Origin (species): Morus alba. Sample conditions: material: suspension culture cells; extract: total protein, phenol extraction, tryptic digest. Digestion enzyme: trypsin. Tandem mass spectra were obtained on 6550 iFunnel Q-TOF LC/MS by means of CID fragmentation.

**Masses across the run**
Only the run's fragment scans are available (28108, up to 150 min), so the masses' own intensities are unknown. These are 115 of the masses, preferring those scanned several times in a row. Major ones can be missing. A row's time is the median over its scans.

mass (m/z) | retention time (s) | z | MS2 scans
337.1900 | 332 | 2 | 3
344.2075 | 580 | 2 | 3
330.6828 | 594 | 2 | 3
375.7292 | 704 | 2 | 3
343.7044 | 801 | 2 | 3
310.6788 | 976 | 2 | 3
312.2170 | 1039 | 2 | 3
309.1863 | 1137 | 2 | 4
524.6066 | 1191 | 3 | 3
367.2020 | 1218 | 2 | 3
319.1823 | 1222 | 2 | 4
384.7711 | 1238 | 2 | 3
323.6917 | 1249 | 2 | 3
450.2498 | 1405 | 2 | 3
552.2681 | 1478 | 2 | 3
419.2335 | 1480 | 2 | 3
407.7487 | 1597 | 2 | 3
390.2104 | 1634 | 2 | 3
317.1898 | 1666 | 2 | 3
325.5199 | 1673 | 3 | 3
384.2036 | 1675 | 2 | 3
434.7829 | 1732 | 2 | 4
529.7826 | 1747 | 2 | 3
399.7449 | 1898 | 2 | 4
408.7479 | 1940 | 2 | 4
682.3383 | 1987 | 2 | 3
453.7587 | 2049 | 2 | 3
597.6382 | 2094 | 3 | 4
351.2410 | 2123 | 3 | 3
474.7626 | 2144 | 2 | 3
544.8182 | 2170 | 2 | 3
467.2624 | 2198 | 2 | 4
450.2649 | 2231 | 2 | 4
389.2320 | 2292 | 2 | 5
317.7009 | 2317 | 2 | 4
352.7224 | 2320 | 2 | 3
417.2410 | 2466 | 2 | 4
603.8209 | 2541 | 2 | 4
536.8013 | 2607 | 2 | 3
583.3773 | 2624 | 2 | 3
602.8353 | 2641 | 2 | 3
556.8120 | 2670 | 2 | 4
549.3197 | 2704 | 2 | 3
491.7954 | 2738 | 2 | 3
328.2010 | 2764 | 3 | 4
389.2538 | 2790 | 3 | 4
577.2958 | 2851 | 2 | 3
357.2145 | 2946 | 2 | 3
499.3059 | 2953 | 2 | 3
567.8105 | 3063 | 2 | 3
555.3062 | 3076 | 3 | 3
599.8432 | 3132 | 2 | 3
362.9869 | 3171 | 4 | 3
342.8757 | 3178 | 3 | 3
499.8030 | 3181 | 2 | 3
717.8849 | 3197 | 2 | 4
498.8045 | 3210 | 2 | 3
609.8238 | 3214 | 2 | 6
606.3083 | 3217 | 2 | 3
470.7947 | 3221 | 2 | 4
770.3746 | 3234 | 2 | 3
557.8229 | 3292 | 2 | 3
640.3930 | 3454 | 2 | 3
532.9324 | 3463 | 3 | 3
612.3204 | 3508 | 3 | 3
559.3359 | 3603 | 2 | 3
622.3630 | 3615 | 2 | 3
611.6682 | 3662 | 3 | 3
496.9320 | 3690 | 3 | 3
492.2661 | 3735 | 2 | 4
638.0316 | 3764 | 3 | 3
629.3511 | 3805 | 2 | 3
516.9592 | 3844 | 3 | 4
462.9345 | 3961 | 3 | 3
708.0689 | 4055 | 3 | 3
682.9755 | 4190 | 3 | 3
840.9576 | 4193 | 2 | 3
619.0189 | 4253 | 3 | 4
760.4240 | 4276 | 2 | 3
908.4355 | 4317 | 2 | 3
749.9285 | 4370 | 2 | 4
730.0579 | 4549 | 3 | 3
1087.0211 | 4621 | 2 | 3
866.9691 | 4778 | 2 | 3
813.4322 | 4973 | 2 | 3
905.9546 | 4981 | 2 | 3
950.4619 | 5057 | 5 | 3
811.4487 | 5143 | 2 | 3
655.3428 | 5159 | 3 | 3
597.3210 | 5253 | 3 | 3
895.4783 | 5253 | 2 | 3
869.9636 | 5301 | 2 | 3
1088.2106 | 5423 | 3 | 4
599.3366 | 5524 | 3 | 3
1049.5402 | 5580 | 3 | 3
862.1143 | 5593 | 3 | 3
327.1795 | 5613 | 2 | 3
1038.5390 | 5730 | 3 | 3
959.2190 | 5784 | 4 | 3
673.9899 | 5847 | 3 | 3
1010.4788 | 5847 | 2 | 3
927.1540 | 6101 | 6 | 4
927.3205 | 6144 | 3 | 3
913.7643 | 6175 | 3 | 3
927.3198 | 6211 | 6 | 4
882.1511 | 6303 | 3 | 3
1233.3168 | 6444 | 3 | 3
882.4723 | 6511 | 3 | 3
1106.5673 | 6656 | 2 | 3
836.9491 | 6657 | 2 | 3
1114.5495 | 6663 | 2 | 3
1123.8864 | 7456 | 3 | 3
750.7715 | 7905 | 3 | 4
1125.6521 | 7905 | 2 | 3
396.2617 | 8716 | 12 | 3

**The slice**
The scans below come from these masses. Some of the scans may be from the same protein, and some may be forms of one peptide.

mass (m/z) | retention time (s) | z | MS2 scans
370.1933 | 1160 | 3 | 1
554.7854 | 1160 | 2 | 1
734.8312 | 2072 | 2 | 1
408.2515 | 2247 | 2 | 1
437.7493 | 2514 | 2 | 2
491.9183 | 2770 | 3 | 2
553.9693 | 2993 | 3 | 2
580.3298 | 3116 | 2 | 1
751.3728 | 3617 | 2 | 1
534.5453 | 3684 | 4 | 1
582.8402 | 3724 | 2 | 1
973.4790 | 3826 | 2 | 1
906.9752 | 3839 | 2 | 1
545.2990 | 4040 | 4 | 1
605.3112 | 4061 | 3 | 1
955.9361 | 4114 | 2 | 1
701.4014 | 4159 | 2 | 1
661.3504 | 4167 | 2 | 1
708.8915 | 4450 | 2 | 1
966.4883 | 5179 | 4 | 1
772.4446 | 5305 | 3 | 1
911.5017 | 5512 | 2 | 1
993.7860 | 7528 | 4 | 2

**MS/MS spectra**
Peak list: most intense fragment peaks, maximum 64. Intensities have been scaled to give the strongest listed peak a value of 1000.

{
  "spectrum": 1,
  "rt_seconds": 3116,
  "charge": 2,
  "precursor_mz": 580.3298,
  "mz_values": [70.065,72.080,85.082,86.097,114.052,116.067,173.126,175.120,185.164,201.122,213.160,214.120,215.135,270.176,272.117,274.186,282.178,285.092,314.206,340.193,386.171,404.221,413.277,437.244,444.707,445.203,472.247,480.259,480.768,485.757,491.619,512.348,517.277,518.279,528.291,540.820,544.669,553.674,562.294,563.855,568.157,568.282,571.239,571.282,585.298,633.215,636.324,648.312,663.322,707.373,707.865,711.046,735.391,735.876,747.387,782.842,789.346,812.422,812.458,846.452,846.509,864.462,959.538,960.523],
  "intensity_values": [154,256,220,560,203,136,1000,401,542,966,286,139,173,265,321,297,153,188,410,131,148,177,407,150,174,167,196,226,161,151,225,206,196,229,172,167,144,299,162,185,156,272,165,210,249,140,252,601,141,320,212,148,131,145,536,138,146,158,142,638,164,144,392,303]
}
Identified fragments: 175.12 is y(1) | 274.19 is y(2) | 517.28 is y(4) | 648.31 is y(5) | 747.39 is y(6) | 846.45 is y(7) | 959.54 is y(8) | 201.12 is b(2) | 314.21 is b(3) | 413.28 is b(4) | 512.35 is b(5) | 173.13 is a(2) | 185.16 is int(VI-CO) | 213.16 is int(VI) | 72.08 is imm V | 86.10 is imm L/I
Likeliest peptide: TVIVVMNEVR [near certain]
Source protein: AD domain-containing protein (L484_027823, W9RCY8, Morus notabilis)

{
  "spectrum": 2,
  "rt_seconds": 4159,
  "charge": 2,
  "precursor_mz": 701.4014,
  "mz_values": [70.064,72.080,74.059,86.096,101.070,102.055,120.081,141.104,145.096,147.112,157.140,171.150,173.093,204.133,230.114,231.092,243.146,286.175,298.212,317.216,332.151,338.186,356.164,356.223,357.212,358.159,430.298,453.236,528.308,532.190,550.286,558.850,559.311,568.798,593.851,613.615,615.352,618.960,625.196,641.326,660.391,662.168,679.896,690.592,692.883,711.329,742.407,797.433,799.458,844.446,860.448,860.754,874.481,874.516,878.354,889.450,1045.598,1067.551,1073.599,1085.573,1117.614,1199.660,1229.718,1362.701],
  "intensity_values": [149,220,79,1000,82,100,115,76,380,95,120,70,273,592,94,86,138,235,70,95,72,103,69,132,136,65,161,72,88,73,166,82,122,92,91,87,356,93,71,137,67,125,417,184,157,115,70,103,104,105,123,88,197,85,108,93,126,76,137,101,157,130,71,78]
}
Identified fragments: 147.11 is y(1) | 204.13 is y(2) | 317.22 is y(3) | 430.30 is y(4) | 660.39 is y(6) | 874.48 is y(8) | 1045.60 is y(9) | 1229.72 is y(11) | 615.35 is y(11)(2+) | 173.09 is b(2) | 286.18 is b(3) | 357.21 is b(4) | 528.31 is b(5) | 742.41 is b(7) | 1085.57 is b(10) | 1067.55 is b(10)-H2O | 74.06 is a(1) | 145.10 is a(2) | 692.88 is precursor-NH3(2+) | 243.15 is int(AK[+43.0058]) | 72.08 is imm V | 86.10 is imm L/I | 102.06 is imm E
Likeliest peptide: TAIAK[+43.0058]DVTELIGK [very likely]
Source protein: Cysteine synthase (L484_006184, W9QVD8, Morus notabilis)

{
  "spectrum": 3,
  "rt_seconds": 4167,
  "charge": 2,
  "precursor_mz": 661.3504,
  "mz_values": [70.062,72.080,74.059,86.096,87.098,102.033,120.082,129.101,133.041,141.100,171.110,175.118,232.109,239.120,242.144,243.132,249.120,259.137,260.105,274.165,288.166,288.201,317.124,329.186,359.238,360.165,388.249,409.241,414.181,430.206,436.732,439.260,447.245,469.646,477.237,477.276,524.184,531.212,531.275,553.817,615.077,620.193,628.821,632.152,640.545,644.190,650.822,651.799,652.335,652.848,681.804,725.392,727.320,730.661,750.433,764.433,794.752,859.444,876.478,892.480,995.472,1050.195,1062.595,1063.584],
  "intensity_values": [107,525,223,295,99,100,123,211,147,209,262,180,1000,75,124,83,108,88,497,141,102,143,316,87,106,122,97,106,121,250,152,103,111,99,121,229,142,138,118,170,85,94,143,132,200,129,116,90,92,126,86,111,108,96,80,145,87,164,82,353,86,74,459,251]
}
Identified fragments: 175.12 is y(1) | 288.20 is y(2) | 359.24 is y(3) | 764.43 is y(6) | 892.48 is y(7) | 1062.60 is y(9) | 260.11 is b(2) | 317.12 is b(3) | 430.21 is b(4) | 133.04 is a(1) | 232.11 is a(2) | 652.34 is precursor-H2O(2+) | 652.85 is precursor-NH3(2+) | 171.11 is int(GL) | 243.13 is int(LE) | 72.08 is imm V | 86.10 is imm L/I
Likeliest peptide: C[+57.0215]VGLQYLEAIR [near certain]
Source protein: Peptidase M20 dimerisation domain-containing protein (L484_002939, W9R3V0, Morus notabilis)

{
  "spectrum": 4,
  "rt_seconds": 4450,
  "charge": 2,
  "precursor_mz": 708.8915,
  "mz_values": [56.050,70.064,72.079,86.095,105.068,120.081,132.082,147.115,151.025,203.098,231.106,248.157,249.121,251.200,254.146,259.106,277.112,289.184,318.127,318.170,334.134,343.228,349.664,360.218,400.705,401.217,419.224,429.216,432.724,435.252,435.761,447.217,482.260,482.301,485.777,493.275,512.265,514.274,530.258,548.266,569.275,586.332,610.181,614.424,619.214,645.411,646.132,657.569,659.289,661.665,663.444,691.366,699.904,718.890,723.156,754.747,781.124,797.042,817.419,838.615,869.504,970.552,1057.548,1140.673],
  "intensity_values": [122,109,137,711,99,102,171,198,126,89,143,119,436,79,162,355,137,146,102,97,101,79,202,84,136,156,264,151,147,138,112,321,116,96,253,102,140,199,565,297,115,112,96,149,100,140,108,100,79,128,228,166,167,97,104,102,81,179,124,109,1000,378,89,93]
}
Identified fragments: 147.12 is y(1) | 289.18 is y(3) | 360.22 is y(4) | 869.50 is y(9) | 435.25 is y(9)(2+) | 970.55 is y(10) | 485.78 is y(10)(2+) | 1140.67 is y(12) | 277.11 is b(2) | 334.13 is b(3) | 447.22 is b(4) | 548.27 is b(5) | 1057.55 is b(10) | 259.11 is b(2)-H2O | 429.22 is b(4)-H2O | 530.26 is b(5)-H2O | 249.12 is a(2) | 419.22 is a(4) | 70.06 is imm P | 72.08 is imm V | 86.10 is imm L/I | 120.08 is imm F
Likeliest peptide: EFGITPEAVIAAAK [near certain]
Source protein: transketolase (L484_025582, W9RGS5, Morus notabilis)

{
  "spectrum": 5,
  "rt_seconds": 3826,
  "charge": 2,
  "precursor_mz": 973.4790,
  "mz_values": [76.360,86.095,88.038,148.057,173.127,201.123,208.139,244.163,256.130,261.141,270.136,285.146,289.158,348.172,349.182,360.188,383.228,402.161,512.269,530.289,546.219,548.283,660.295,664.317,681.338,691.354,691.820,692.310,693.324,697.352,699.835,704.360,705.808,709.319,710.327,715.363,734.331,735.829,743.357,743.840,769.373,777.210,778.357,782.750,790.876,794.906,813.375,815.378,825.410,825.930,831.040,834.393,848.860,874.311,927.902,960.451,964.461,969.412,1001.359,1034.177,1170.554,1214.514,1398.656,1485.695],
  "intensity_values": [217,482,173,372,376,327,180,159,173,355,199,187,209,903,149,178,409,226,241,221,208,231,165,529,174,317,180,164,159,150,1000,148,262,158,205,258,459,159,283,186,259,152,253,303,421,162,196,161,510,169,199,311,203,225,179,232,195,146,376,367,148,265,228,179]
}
Identified fragments: 148.06 is y(1) | 261.14 is y(2) | 348.17 is y(3) | 548.28 is y(5) | 813.38 is b(8) | 1214.51 is b(12) | 1398.66 is b(14) | 1485.70 is b(15) | 709.32 is b(7)-NH3 | 964.46 is precursor-H2O(2+) | 86.10 is imm L/I | 88.04 is imm D
Likeliest peptide: NVAQQANSSADQLASLSLE [very likely]
Source protein: Polyadenylate-binding protein (L484_002253, W9SEC5, Morus notabilis)

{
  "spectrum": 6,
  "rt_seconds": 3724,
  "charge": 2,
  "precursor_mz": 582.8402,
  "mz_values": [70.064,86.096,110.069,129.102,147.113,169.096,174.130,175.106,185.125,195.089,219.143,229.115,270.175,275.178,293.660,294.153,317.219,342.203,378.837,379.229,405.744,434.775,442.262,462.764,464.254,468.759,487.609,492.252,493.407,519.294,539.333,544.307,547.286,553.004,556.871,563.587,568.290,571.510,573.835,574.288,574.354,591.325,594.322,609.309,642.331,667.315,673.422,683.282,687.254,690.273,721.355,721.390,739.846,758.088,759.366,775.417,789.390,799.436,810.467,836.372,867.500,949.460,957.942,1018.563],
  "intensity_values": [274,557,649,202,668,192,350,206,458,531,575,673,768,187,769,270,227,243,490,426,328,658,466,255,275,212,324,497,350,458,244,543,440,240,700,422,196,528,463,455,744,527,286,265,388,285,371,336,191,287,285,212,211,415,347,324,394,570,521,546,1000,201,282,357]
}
Identified fragments: 147.11 is y(1) | 317.22 is y(3) | 574.35 is y(6) | 673.42 is y(7) | 405.74 is y(8)(2+) | 867.50 is y(9) | 492.25 is b(5) | 591.33 is b(6) | 1018.56 is b(11) | 129.10 is y(1)-H2O | 573.84 is precursor-H2O(2+) | 294.15 is int(GHV) | 86.10 is imm L/I | 110.07 is imm H
Likeliest peptide: [+27.9949]-VGIGHVSIGGLK [very likely]
Source protein: Polyphenol oxidase (L484_012131, W9RDC2, Morus notabilis)

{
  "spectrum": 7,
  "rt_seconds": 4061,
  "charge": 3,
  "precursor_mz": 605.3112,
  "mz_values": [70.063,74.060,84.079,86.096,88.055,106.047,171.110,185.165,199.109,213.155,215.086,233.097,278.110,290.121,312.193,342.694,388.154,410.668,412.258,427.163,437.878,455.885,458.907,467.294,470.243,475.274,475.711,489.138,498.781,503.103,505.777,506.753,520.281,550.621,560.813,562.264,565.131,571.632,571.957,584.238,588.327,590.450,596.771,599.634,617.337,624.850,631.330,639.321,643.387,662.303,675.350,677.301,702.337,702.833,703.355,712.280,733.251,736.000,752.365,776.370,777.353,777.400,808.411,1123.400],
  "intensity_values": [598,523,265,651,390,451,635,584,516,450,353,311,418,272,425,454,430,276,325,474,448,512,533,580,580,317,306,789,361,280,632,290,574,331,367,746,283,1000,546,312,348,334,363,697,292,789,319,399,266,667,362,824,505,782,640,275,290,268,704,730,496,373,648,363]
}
Identified fragments: 677.30 is y(6) | 776.37 is y(7) | 506.75 is y(9)(2+) | 702.34 is y(12)(2+) | 808.41 is y(14)(2+) | 571.63 is y(15)(3+) | 199.11 is b(2) | 312.19 is b(3) | 470.24 is b(8)(2+) | 560.81 is b(10)-NH3(2+) | 74.06 is a(1) | 171.11 is a(2) | 599.63 is precursor-NH3(3+) | 70.06 is imm P | 86.10 is imm L/I | 702.83 is y(12)(2+)+i
Likeliest peptide: TPLVYLN[+0.9840]HVVDGC[+57.0215]VAR [likely]
Source protein: Cysteine synthase (L484_006184, W9QVD8, Morus notabilis), if the peptide is right

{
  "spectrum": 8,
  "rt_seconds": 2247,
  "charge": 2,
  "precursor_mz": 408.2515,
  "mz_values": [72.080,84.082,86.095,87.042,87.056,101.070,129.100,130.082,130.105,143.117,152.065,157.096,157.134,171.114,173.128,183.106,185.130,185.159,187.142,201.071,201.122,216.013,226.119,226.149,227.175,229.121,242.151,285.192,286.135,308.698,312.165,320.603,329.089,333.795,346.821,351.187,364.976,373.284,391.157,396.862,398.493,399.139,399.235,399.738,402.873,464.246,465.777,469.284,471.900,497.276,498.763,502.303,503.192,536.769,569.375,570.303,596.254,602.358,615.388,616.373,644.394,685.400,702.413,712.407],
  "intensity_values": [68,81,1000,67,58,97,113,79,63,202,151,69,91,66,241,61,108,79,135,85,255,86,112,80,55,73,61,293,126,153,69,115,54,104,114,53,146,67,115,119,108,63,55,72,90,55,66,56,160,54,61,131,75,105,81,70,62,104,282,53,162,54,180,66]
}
Identified fragments: -
Likeliest peptide: unknown

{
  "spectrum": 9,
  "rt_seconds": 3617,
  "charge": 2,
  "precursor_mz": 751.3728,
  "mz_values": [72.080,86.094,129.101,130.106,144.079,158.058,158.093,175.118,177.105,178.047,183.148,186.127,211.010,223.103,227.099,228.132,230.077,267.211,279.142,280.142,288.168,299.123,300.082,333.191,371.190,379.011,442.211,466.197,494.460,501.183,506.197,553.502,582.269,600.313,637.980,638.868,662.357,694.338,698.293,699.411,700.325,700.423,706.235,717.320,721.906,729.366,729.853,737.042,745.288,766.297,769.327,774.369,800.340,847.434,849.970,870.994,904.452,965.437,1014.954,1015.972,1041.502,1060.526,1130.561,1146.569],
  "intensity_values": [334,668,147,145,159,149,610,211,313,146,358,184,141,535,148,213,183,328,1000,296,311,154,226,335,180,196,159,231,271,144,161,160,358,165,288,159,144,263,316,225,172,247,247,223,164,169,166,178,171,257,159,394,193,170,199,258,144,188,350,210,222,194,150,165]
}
Identified fragments: -
Likeliest peptide: no peptide assigned

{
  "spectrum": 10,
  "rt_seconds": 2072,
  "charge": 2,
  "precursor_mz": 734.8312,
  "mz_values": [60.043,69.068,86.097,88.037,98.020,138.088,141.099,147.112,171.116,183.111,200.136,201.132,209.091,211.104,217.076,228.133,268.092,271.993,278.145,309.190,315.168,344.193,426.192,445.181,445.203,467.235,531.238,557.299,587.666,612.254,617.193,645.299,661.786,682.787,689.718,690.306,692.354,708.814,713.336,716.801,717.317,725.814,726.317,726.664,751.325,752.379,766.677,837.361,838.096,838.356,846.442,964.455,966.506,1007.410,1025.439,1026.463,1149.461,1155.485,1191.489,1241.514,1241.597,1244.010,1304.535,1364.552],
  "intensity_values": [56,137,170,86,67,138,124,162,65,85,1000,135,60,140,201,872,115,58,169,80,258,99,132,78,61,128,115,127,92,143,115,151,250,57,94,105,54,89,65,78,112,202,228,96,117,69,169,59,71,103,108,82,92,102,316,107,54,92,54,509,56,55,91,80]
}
Identified fragments: 147.11 is y(1) | 837.36 is y(7) | 1025.44 is y(9) | 1241.51 is y(11) | 228.13 is b(2) | 315.17 is b(3) | 531.24 is b(5) | 1191.49 is b(11) | 612.25 is y(11)-H2O(2+) | 211.10 is b(2)-NH3 | 426.19 is b(4)-H2O | 1304.54 is b(12)-H2O | 200.14 is a(2) | 725.81 is precursor-H2O(2+) | 726.32 is precursor-NH3(2+) | 60.04 is imm S | 86.10 is imm L/I
Likeliest peptide: NLSESTSDEDLMK [near certain]
Source protein: Polyadenylate-binding protein (L484_002253, W9SEC5, Morus notabilis)

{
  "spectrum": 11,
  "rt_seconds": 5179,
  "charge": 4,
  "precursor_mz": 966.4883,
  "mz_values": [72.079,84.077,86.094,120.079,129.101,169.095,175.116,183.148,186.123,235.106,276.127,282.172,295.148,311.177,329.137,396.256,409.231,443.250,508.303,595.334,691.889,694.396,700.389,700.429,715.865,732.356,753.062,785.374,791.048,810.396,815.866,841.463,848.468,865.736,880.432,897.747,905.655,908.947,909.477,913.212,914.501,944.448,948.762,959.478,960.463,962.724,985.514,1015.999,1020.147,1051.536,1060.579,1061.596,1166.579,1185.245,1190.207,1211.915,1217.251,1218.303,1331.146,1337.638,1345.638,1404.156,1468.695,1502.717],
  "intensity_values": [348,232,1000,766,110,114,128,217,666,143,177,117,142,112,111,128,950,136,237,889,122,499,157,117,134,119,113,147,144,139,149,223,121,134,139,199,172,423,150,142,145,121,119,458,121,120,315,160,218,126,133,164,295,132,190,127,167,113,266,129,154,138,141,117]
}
Identified fragments: 175.12 is y(1) | 409.23 is y(3) | 508.30 is y(4) | 595.33 is y(5) | 694.40 is y(6) | 841.46 is y(7) | 985.51 is y(9) | 880.43 is y(16)(2+) | 908.95 is y(17)(2+) | 959.48 is y(18)(2+) | 1016.00 is y(19)(2+) | 1051.54 is y(20)(2+) | 1166.58 is y(22)(2+) | 1345.64 is y(25)(2+) | 1217.25 is y(33)(3+) | 311.18 is b(3) | 1060.58 is b(9) | 1404.16 is b(25)(2+) | 295.15 is y(2)-NH3 | 1502.72 is b(28)-H2O(2+) | 186.12 is a(2) | 235.11 is int(SF) | 72.08 is imm V | 86.09 is imm L/I | 120.08 is imm F
Likeliest peptide: NVPIKFDVFINDEDDALTGPDKSEFAGSFVSVPHR [very likely]
Source protein: Polyphenol oxidase (L484_012131, W9RDC2, Morus notabilis)

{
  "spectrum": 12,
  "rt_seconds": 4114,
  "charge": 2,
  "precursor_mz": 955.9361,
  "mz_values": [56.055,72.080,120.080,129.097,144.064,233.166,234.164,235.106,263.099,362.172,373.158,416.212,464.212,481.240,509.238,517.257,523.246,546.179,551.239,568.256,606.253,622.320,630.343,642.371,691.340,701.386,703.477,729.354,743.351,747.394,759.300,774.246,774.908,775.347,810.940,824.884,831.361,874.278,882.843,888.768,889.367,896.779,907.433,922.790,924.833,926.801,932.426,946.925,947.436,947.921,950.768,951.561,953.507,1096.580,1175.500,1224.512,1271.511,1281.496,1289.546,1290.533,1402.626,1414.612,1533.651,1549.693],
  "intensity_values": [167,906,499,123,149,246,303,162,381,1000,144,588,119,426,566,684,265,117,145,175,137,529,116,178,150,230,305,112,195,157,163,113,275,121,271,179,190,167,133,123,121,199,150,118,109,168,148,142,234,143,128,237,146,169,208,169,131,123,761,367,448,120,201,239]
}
Identified fragments: 416.21 is y(4) | 517.26 is y(5) | 630.34 is y(6) | 701.39 is y(7) | 1175.50 is y(11) | 1289.55 is y(12) | 1402.63 is y(13) | 1549.69 is y(14) | 775.35 is y(14)(2+) | 824.88 is y(15)(2+) | 263.10 is b(2) | 362.17 is b(3) | 509.24 is b(4) | 622.32 is b(5) | 235.11 is a(2) | 481.24 is a(4) | 946.93 is precursor-H2O(2+) | 72.08 is imm V | 120.08 is imm F
Likeliest peptide: FDVFINDEDDALTGPDK [near certain]
Source protein: Polyphenol oxidase (L484_012131, W9RDC2, Morus notabilis)

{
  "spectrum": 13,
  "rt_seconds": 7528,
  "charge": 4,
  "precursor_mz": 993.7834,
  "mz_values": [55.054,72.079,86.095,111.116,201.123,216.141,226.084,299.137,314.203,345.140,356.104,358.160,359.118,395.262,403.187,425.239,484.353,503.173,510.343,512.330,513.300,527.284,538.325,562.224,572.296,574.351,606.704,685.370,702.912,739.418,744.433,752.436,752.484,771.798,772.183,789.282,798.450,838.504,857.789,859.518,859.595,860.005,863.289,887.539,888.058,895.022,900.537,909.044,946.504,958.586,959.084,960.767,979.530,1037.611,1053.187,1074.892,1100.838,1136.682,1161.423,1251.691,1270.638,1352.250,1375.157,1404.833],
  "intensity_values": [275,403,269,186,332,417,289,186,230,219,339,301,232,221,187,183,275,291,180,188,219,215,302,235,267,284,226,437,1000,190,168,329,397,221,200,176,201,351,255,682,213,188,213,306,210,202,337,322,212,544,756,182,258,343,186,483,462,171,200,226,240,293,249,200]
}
Identified fragments: 574.35 is y(6) | 1037.61 is y(11) | 1136.68 is y(12) | 1404.83 is y(14) | 702.91 is y(14)(2+) | 859.52 is y(17)(2+) | 909.04 is y(18)(2+) | 958.59 is y(19)(2+) | 1251.69 is y(24)(2+) | 572.30 is b(5) | 685.37 is b(6) | 798.45 is b(7) | 1270.64 is b(11) | 900.54 is y(18)-NH3(2+) | 425.24 is b(4)-H2O | 201.12 is a(2) | 314.20 is a(3) | 358.16 is int(LED) | 359.12 is int(DEN) | 72.08 is imm V | 86.10 is imm L/I | 959.08 is y(19)(2+)+i
Likeliest peptide: LDITELLEDLDAEEDENVVVTLVPK[+43.0058]VGIGHVSIGGLK [long shot]
Source protein: Polyphenol oxidase (L484_012131, W9RDC2, Morus notabilis), if the peptide is right

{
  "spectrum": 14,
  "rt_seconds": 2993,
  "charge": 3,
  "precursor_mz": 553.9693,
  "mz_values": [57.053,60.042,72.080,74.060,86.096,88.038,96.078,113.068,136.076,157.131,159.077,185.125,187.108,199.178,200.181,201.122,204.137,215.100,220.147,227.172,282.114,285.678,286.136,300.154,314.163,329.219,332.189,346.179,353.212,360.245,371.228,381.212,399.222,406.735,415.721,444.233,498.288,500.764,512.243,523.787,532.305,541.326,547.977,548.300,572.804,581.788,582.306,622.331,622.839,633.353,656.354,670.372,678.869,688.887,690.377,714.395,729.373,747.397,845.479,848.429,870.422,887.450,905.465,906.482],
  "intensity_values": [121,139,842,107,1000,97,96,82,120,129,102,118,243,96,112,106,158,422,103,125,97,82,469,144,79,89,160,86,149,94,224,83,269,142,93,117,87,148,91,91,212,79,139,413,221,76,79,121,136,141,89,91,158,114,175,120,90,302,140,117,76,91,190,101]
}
Identified fragments: 74.06 is y(1)(2+) | 204.14 is y(2) | 332.19 is y(4) | 532.31 is y(6) | 633.35 is y(7) | 690.38 is y(8) | 747.40 is y(9) | 905.47 is y(11) | 215.10 is b(2) | 286.14 is b(3) | 399.22 is b(4) | 498.29 is b(5) | 415.72 is y(10)-H2O(2+) | 887.45 is y(11)-H2O | 444.23 is y(11)-H2O(2+) | 572.80 is y(14)-H2O(2+) | 622.33 is y(15)-H2O(2+) | 678.87 is y(16)-H2O(2+) | 714.40 is y(17)-H2O(2+) | 381.21 is b(4)-H2O | 187.11 is a(2) | 371.23 is a(4) | 548.30 is precursor-NH3(3+) | 159.08 is int(GT) | 201.12 is int(TV) | 300.15 is int(DAL) | 72.08 is imm V | 86.10 is imm L/I | 88.04 is imm D | 622.84 is y(15)-H2O(2+)+i
Likeliest peptide: VDALVSGIGTGGTVTGAGK [near certain]
Source protein: Cysteine synthase (L484_006184, W9QVD8, Morus notabilis)

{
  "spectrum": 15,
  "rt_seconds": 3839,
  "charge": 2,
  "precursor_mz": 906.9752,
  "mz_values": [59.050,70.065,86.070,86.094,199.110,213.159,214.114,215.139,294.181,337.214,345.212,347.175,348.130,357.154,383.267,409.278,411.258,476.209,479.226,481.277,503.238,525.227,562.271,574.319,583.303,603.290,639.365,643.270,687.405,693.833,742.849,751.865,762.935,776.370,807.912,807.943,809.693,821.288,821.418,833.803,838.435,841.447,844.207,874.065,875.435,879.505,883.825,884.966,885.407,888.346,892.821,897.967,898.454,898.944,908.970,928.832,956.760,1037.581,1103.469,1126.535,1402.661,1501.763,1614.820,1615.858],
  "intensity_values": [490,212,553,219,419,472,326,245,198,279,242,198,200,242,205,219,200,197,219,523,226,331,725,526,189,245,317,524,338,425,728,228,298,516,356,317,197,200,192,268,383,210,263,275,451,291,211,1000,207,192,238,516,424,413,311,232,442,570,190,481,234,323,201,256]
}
Identified fragments: 562.27 is y(5) | 776.37 is y(7) | 875.44 is y(8) | 1126.54 is y(10) | 1402.66 is y(12) | 1501.76 is y(13) | 1614.82 is y(14) | 807.91 is y(14)(2+) | 199.11 is b(2) | 411.26 is b(4) | 574.32 is b(5) | 687.41 is b(6) | 1037.58 is b(9) | 294.18 is b(3)-H2O | 897.97 is precursor-H2O(2+) | 898.45 is precursor-NH3(2+) | 70.07 is imm P | 86.09 is imm L/I
Likeliest peptide: TPLVYLNHVVDGC[+57.0215]VAR [near certain]
Source protein: Cysteine synthase (L484_006184, W9QVD8, Morus notabilis)

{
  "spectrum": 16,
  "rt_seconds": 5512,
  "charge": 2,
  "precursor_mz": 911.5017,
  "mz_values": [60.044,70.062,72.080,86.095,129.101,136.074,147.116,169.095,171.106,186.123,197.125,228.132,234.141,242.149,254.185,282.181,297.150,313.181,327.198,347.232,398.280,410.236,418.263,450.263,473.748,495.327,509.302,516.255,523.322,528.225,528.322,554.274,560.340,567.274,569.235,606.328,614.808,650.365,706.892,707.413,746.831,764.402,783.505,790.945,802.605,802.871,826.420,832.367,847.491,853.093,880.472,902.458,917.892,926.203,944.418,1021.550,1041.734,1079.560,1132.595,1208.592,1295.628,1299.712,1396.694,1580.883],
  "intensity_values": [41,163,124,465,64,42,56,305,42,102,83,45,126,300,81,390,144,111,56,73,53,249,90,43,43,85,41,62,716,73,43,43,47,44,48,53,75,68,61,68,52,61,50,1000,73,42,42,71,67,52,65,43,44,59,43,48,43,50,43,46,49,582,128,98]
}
Identified fragments: 147.12 is y(1) | 234.14 is y(2) | 347.23 is y(3) | 418.26 is y(4) | 880.47 is y(8) | 1079.56 is y(10) | 1208.59 is y(11) | 1295.63 is y(12) | 1396.69 is y(13) | 826.42 is y(16)(2+) | 327.20 is b(4) | 129.10 is y(1)-H2O | 516.26 is y(5)-NH3 | 509.30 is b(6)-H2O | 902.46 is precursor-H2O(2+) | 60.04 is imm S | 72.08 is imm V | 86.10 is imm L/I
Likeliest peptide: IGVGVTSQ[+0.9840]AQSIFDALSK [likely]
Source protein: AD domain-containing protein (L484_027823, W9RCY8, Morus notabilis), if the peptide is right

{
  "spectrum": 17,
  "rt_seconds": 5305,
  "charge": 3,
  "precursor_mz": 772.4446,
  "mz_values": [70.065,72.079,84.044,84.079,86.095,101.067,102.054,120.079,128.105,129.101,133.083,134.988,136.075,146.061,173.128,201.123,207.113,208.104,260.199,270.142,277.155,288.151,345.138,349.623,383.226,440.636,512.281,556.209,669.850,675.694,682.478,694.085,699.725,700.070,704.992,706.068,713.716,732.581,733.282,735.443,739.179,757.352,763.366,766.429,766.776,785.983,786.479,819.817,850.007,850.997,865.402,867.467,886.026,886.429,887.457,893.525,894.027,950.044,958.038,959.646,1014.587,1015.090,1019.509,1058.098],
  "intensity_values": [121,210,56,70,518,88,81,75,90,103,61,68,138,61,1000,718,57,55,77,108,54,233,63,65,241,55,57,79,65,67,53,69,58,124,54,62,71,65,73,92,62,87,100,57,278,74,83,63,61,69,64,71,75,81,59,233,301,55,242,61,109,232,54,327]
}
Identified fragments: 260.20 is y(2) | 682.48 is y(6) | 785.98 is y(14)(2+) | 850.01 is y(15)(2+) | 893.53 is y(16)(2+) | 958.04 is y(17)(2+) | 1014.59 is y(18)(2+) | 1058.10 is y(19)(2+) | 201.12 is b(2) | 288.15 is b(3) | 129.10 is y(1)-H2O | 270.14 is b(3)-H2O | 383.23 is b(4)-H2O | 512.28 is b(5)-H2O | 173.13 is a(2) | 766.43 is precursor-H2O(3+) | 766.78 is precursor-NH3(3+) | 345.14 is int(ESQ) | 70.07 is imm P | 72.08 is imm V | 84.04 is imm E-H2O | 84.08 is imm K-NH3 | 86.10 is imm L/I | 102.05 is imm E | 120.08 is imm F | 786.48 is y(14)(2+)+i | 894.03 is y(16)(2+)+i | 1015.09 is y(18)(2+)+i
Likeliest peptide: SLSLESQTLEFVNGKPLVLLK [very likely]
Source protein: Peptidase M20 dimerisation domain-containing protein (L484_002939, W9R3V0, Morus notabilis)

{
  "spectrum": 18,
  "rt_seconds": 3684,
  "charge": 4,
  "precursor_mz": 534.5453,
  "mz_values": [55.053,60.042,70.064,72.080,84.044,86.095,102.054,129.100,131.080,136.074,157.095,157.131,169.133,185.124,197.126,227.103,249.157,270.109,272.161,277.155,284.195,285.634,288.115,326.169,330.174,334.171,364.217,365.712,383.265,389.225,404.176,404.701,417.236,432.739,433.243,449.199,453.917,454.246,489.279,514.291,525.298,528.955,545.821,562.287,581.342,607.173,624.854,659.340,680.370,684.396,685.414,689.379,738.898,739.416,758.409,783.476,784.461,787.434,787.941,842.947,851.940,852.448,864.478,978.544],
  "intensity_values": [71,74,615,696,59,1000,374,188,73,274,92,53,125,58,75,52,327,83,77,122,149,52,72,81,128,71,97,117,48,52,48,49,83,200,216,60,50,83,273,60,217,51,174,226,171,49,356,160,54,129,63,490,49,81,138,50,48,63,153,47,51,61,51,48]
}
Identified fragments: 389.23 is y(8)(2+) | 864.48 is y(9) | 432.74 is y(9)(2+) | 489.28 is y(10)(2+) | 545.82 is y(11)(2+) | 364.22 is y(11)(3+) | 581.34 is y(12)(2+) | 624.85 is y(13)(2+) | 689.38 is y(14)(2+) | 738.90 is y(15)(2+) | 787.43 is y(16)(2+) | 525.30 is y(16)(3+) | 277.16 is b(2) | 334.17 is b(3) | 433.24 is b(4) | 562.29 is b(5) | 659.34 is b(6) | 758.41 is b(7) | 680.37 is y(14)-H2O(2+) | 842.95 is y(17)-H2O(2+) | 249.16 is a(2) | 227.10 is int(EP) | 272.16 is int(SAI) | 326.17 is int(VEP) | 330.17 is int(SGGK) | 70.06 is imm P | 72.08 is imm V | 84.04 is imm E-H2O | 86.10 is imm L/I | 102.05 is imm E | 136.07 is imm Y
Likeliest peptide: LYGVEPVESAILSGGKPGPHK [near certain]
Source protein: Cysteine synthase (L484_006184, W9QVD8, Morus notabilis)

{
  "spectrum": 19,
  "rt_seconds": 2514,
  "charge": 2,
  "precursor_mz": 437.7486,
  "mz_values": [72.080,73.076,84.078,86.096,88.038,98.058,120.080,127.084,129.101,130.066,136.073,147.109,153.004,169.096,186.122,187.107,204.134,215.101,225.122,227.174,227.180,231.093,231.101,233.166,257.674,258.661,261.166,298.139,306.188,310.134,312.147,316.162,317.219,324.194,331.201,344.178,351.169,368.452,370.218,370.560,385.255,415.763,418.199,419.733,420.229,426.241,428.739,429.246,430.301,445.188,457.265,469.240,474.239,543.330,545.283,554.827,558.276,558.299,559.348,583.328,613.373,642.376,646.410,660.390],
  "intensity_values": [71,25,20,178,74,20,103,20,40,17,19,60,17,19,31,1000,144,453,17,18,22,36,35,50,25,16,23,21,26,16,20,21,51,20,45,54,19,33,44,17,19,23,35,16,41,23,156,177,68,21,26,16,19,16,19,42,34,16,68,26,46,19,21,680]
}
Relative to scan 2, this peptide measures about 527.31 Da lighter. Shared peaks include that scan's y(2), y(3), y(4) and y(6). Moved by the same mass: that scan's b(7) to 215.10 (b(2) here), b(10) to 558.28 (b(5) here).
Identified fragments: 204.13 is y(2) | 317.22 is y(3) | 430.30 is y(4) | 559.35 is y(5) | 660.39 is y(6) | 215.10 is b(2) | 445.19 is b(4) | 558.28 is b(5) | 129.10 is y(1)-H2O | 186.12 is y(2)-H2O | 642.38 is y(6)-H2O | 298.14 is b(3)-H2O | 88.04 is a(1) | 187.11 is a(2) | 428.74 is precursor-H2O(2+) | 227.17 is int(LI) | 344.18 is int(TEL) | 457.27 is int(TELI) | 72.08 is imm V | 86.10 is imm L/I
Likeliest peptide: DVTELIGK [near certain]
Source protein: Cysteine synthase (L484_006184, W9QVD8, Morus notabilis)

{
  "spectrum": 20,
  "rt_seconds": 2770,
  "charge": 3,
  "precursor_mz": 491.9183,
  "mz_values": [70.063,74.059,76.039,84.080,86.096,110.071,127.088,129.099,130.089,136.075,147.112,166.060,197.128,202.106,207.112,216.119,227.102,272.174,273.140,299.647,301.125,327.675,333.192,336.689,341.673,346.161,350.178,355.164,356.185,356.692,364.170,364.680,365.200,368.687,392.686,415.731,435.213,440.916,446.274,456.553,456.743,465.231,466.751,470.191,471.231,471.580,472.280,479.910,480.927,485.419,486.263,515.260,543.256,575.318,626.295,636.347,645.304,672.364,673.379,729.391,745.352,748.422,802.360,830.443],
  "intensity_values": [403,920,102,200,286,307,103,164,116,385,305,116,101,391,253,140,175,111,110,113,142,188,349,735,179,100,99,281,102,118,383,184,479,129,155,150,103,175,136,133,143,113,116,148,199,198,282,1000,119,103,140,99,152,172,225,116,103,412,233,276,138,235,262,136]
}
Identified fragments: 147.11 is y(1) | 74.06 is y(1)(2+) | 333.19 is y(2) | 446.27 is y(3) | 575.32 is y(4) | 672.36 is y(5) | 336.69 is y(5)(2+) | 729.39 is y(6) | 365.20 is y(6)(2+) | 830.44 is y(7) | 415.73 is y(7)(2+) | 543.26 is b(4) | 745.35 is b(6) | 802.36 is b(7) | 356.69 is y(6)-NH3(2+) | 626.30 is b(5)-H2O | 364.17 is b(6)-H2O(2+) | 392.69 is b(7)-H2O(2+) | 515.26 is a(4) | 227.10 is int(PE) | 70.06 is imm P | 84.08 is imm K-NH3 | 86.10 is imm L/I | 110.07 is imm H | 136.08 is imm Y
Likeliest peptide: IHYETTGPEIWK [near certain]
Source protein: Cysteine synthase (L484_006184, W9QVD8, Morus notabilis)

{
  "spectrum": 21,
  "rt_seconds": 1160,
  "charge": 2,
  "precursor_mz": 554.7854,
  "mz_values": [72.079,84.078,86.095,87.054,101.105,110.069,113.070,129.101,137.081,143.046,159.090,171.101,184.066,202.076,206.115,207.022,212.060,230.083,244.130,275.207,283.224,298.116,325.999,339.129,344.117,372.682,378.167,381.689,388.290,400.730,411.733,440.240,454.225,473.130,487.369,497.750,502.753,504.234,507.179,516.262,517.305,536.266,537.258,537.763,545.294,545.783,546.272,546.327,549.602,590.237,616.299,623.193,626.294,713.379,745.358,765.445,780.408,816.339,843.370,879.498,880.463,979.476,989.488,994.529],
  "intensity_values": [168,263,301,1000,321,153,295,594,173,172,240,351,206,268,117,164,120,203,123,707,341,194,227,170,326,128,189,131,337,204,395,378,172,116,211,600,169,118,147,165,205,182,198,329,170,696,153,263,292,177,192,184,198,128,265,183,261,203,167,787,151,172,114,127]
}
Identified fragments: 275.21 is y(2) | 388.29 is y(3) | 487.37 is y(4) | 765.45 is y(6) | 411.73 is y(7)(2+) | 879.50 is y(8) | 440.24 is y(8)(2+) | 994.53 is y(9) | 344.12 is b(4) | 507.18 is b(5) | 129.10 is y(1)-H2O | 816.34 is b(8)-H2O | 87.05 is a(1) | 545.78 is precursor-H2O(2+) | 546.27 is precursor-NH3(2+) | 378.17 is int(YDV) | 72.08 is imm V | 86.10 is imm L/I | 101.11 is imm K
Likeliest peptide: NDGGYDVIKK [near certain]
Source protein: Glutamine synthetase (L484_004957, W9SA98, Morus notabilis)

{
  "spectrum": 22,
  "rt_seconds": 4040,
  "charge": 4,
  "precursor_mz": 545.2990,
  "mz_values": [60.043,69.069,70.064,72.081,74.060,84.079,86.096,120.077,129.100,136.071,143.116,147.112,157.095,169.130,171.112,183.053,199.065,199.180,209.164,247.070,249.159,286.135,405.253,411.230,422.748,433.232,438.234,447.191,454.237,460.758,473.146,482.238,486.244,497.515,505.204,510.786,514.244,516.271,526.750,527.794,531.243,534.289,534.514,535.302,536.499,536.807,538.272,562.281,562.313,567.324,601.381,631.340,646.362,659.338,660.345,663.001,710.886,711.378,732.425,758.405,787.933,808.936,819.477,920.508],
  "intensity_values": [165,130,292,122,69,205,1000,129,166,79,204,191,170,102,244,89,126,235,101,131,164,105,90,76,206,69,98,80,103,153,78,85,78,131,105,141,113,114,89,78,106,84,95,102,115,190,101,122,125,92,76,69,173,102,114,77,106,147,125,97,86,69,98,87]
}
Identified fragments: 147.11 is y(1) | 74.06 is y(1)(2+) | 535.30 is y(5) | 454.24 is y(9)(2+) | 510.79 is y(10)(2+) | 567.32 is y(11)(2+) | 646.36 is y(13)(2+) | 710.89 is y(14)(2+) | 808.94 is y(16)(2+) | 562.28 is b(5) | 659.34 is b(6) | 758.41 is b(7) | 249.16 is a(2) | 534.29 is a(5) | 631.34 is a(6) | 60.04 is imm S | 70.06 is imm P | 72.08 is imm V | 84.08 is imm K-NH3 | 86.10 is imm L/I
Likeliest peptide: LYGVEPVESAILSGGK[+43.0058]PGPHK [long shot]
Source protein: Cysteine synthase (L484_006184, W9QVD8, Morus notabilis), if the peptide is right

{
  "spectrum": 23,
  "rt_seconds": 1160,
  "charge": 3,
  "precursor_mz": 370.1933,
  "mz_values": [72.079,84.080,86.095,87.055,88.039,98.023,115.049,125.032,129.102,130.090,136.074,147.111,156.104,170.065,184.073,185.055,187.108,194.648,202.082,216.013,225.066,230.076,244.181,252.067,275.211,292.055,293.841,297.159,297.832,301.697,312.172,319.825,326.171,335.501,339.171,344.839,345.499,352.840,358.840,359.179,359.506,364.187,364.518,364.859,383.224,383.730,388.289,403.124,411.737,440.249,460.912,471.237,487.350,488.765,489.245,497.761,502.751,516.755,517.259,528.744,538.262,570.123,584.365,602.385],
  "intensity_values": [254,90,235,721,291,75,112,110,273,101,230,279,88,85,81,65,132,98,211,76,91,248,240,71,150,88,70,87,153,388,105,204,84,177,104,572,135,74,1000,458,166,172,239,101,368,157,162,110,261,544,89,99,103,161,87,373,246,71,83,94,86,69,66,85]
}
Same neutral mass as scan 21, in a different charge state and at about the same time. Shared peaks include that scan's y(2), y(3), y(7)(2+) and y(8)(2+).
Identified fragments: 147.11 is y(1) | 275.21 is y(2) | 388.29 is y(3) | 194.65 is y(3)(2+) | 487.35 is y(4) | 244.18 is y(4)(2+) | 602.39 is y(5) | 301.70 is y(5)(2+) | 383.22 is y(6)(2+) | 411.74 is y(7)(2+) | 440.25 is y(8)(2+) | 497.76 is y(9)(2+) | 230.08 is b(2) | 129.10 is y(1)-H2O | 584.37 is y(5)-H2O | 489.25 is y(9)-NH3(2+) | 87.06 is a(1) | 202.08 is a(2) | 364.19 is precursor-H2O(3+) | 364.52 is precursor-NH3(3+) | 115.05 is int(GG) | 72.08 is imm V | 84.08 is imm K-NH3 | 86.10 is imm L/I | 88.04 is imm D | 136.07 is imm Y
Likeliest peptide: NDGGYDVIKK [near certain]
Source protein: Glutamine synthetase (L484_004957, W9SA98, Morus notabilis)

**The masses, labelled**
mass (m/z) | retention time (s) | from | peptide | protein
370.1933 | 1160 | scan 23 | NDGGYDVIKK | Glutamine synthetase (W9SA98)
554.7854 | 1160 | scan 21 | NDGGYDVIKK | Glutamine synthetase (W9SA98)
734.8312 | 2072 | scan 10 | NLSESTSDEDLMK | Polyadenylate-binding protein (W9SEC5)
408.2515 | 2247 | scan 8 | unassigned | -
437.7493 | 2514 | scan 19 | DVTELIGK | Cysteine synthase (W9QVD8)
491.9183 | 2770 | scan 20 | IHYETTGPEIWK | Cysteine synthase (W9QVD8)
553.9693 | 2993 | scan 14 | VDALVSGIGTGGTVTGAGK | Cysteine synthase (W9QVD8)
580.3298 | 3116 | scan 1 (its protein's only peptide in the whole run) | TVIVVMNEVR | AD domain-containing protein (W9RCY8) (rests on one peptide)
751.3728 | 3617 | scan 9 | unassigned | -
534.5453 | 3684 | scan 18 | LYGVEPVESAILSGGKPGPHK | Cysteine synthase (W9QVD8)
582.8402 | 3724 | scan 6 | [+27.9949]-VGIGHVSIGGLK | Polyphenol oxidase (W9RDC2)
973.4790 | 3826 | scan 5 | NVAQQANSSADQLASLSLE | Polyadenylate-binding protein (W9SEC5)
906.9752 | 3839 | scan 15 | TPLVYLNHVVDGC[+57.0215]VAR | Cysteine synthase (W9QVD8)
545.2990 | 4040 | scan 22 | LYGVEPVESAILSGGK[+43.0058]PGPHK (only a guess) | Cysteine synthase (W9QVD8), if the peptide is right
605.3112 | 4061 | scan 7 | TPLVYLN[+0.9840]HVVDGC[+57.0215]VAR (uncertain) | Cysteine synthase (W9QVD8), if the peptide is right
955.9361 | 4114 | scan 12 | FDVFINDEDDALTGPDK | Polyphenol oxidase (W9RDC2)
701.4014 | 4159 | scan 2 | TAIAK[+43.0058]DVTELIGK | Cysteine synthase (W9QVD8)
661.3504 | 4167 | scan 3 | C[+57.0215]VGLQYLEAIR | Peptidase M20 dimerisation domain-containing protein (W9R3V0)
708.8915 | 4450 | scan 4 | EFGITPEAVIAAAK | transketolase (W9RGS5)
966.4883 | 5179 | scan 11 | NVPIKFDVFINDEDDALTGPDKSEFAGSFVSVPHR | Polyphenol oxidase (W9RDC2)
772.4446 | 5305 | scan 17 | SLSLESQTLEFVNGKPLVLLK | Peptidase M20 dimerisation domain-containing protein (W9R3V0)
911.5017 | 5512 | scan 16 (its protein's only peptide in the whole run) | IGVGVTSQ[+0.9840]AQSIFDALSK (uncertain) | AD domain-containing protein (W9RCY8), if the peptide is right (rests on one peptide)
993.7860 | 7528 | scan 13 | LDITELLEDLDAEEDENVVVTLVPK[+43.0058]VGIGHVSIGGLK (only a guess) | Polyphenol oxidase (W9RDC2), if the peptide is right

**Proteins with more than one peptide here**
- Scans 2, 14, 15, 18, 19 and 20: 6 peptides of Cysteine synthase (L484_006184, W9QVD8, Morus notabilis). These scans cover residues 6-34, 159-170, 176-194 and 205-225 of its 325 residues. Scans 7 and 22 may belong here too.
- Scans 3 and 17: 2 peptides of Peptidase M20 dimerisation domain-containing protein (L484_002939, W9R3V0, Morus notabilis). These scans cover residues 68-88 and 140-150 of its 469 residues.
- Scans 5 and 10: 2 peptides of Polyadenylate-binding protein (L484_002253, W9SEC5, Morus notabilis). These scans cover residues 213-225 and 621-639 of its 639 residues.
- Scans 6, 11 and 12: 3 peptides of Polyphenol oxidase (L484_012131, W9RDC2, Morus notabilis). These scans cover residues 513-547 and 585-596 of its 601 residues. Scan 13 may belong here too.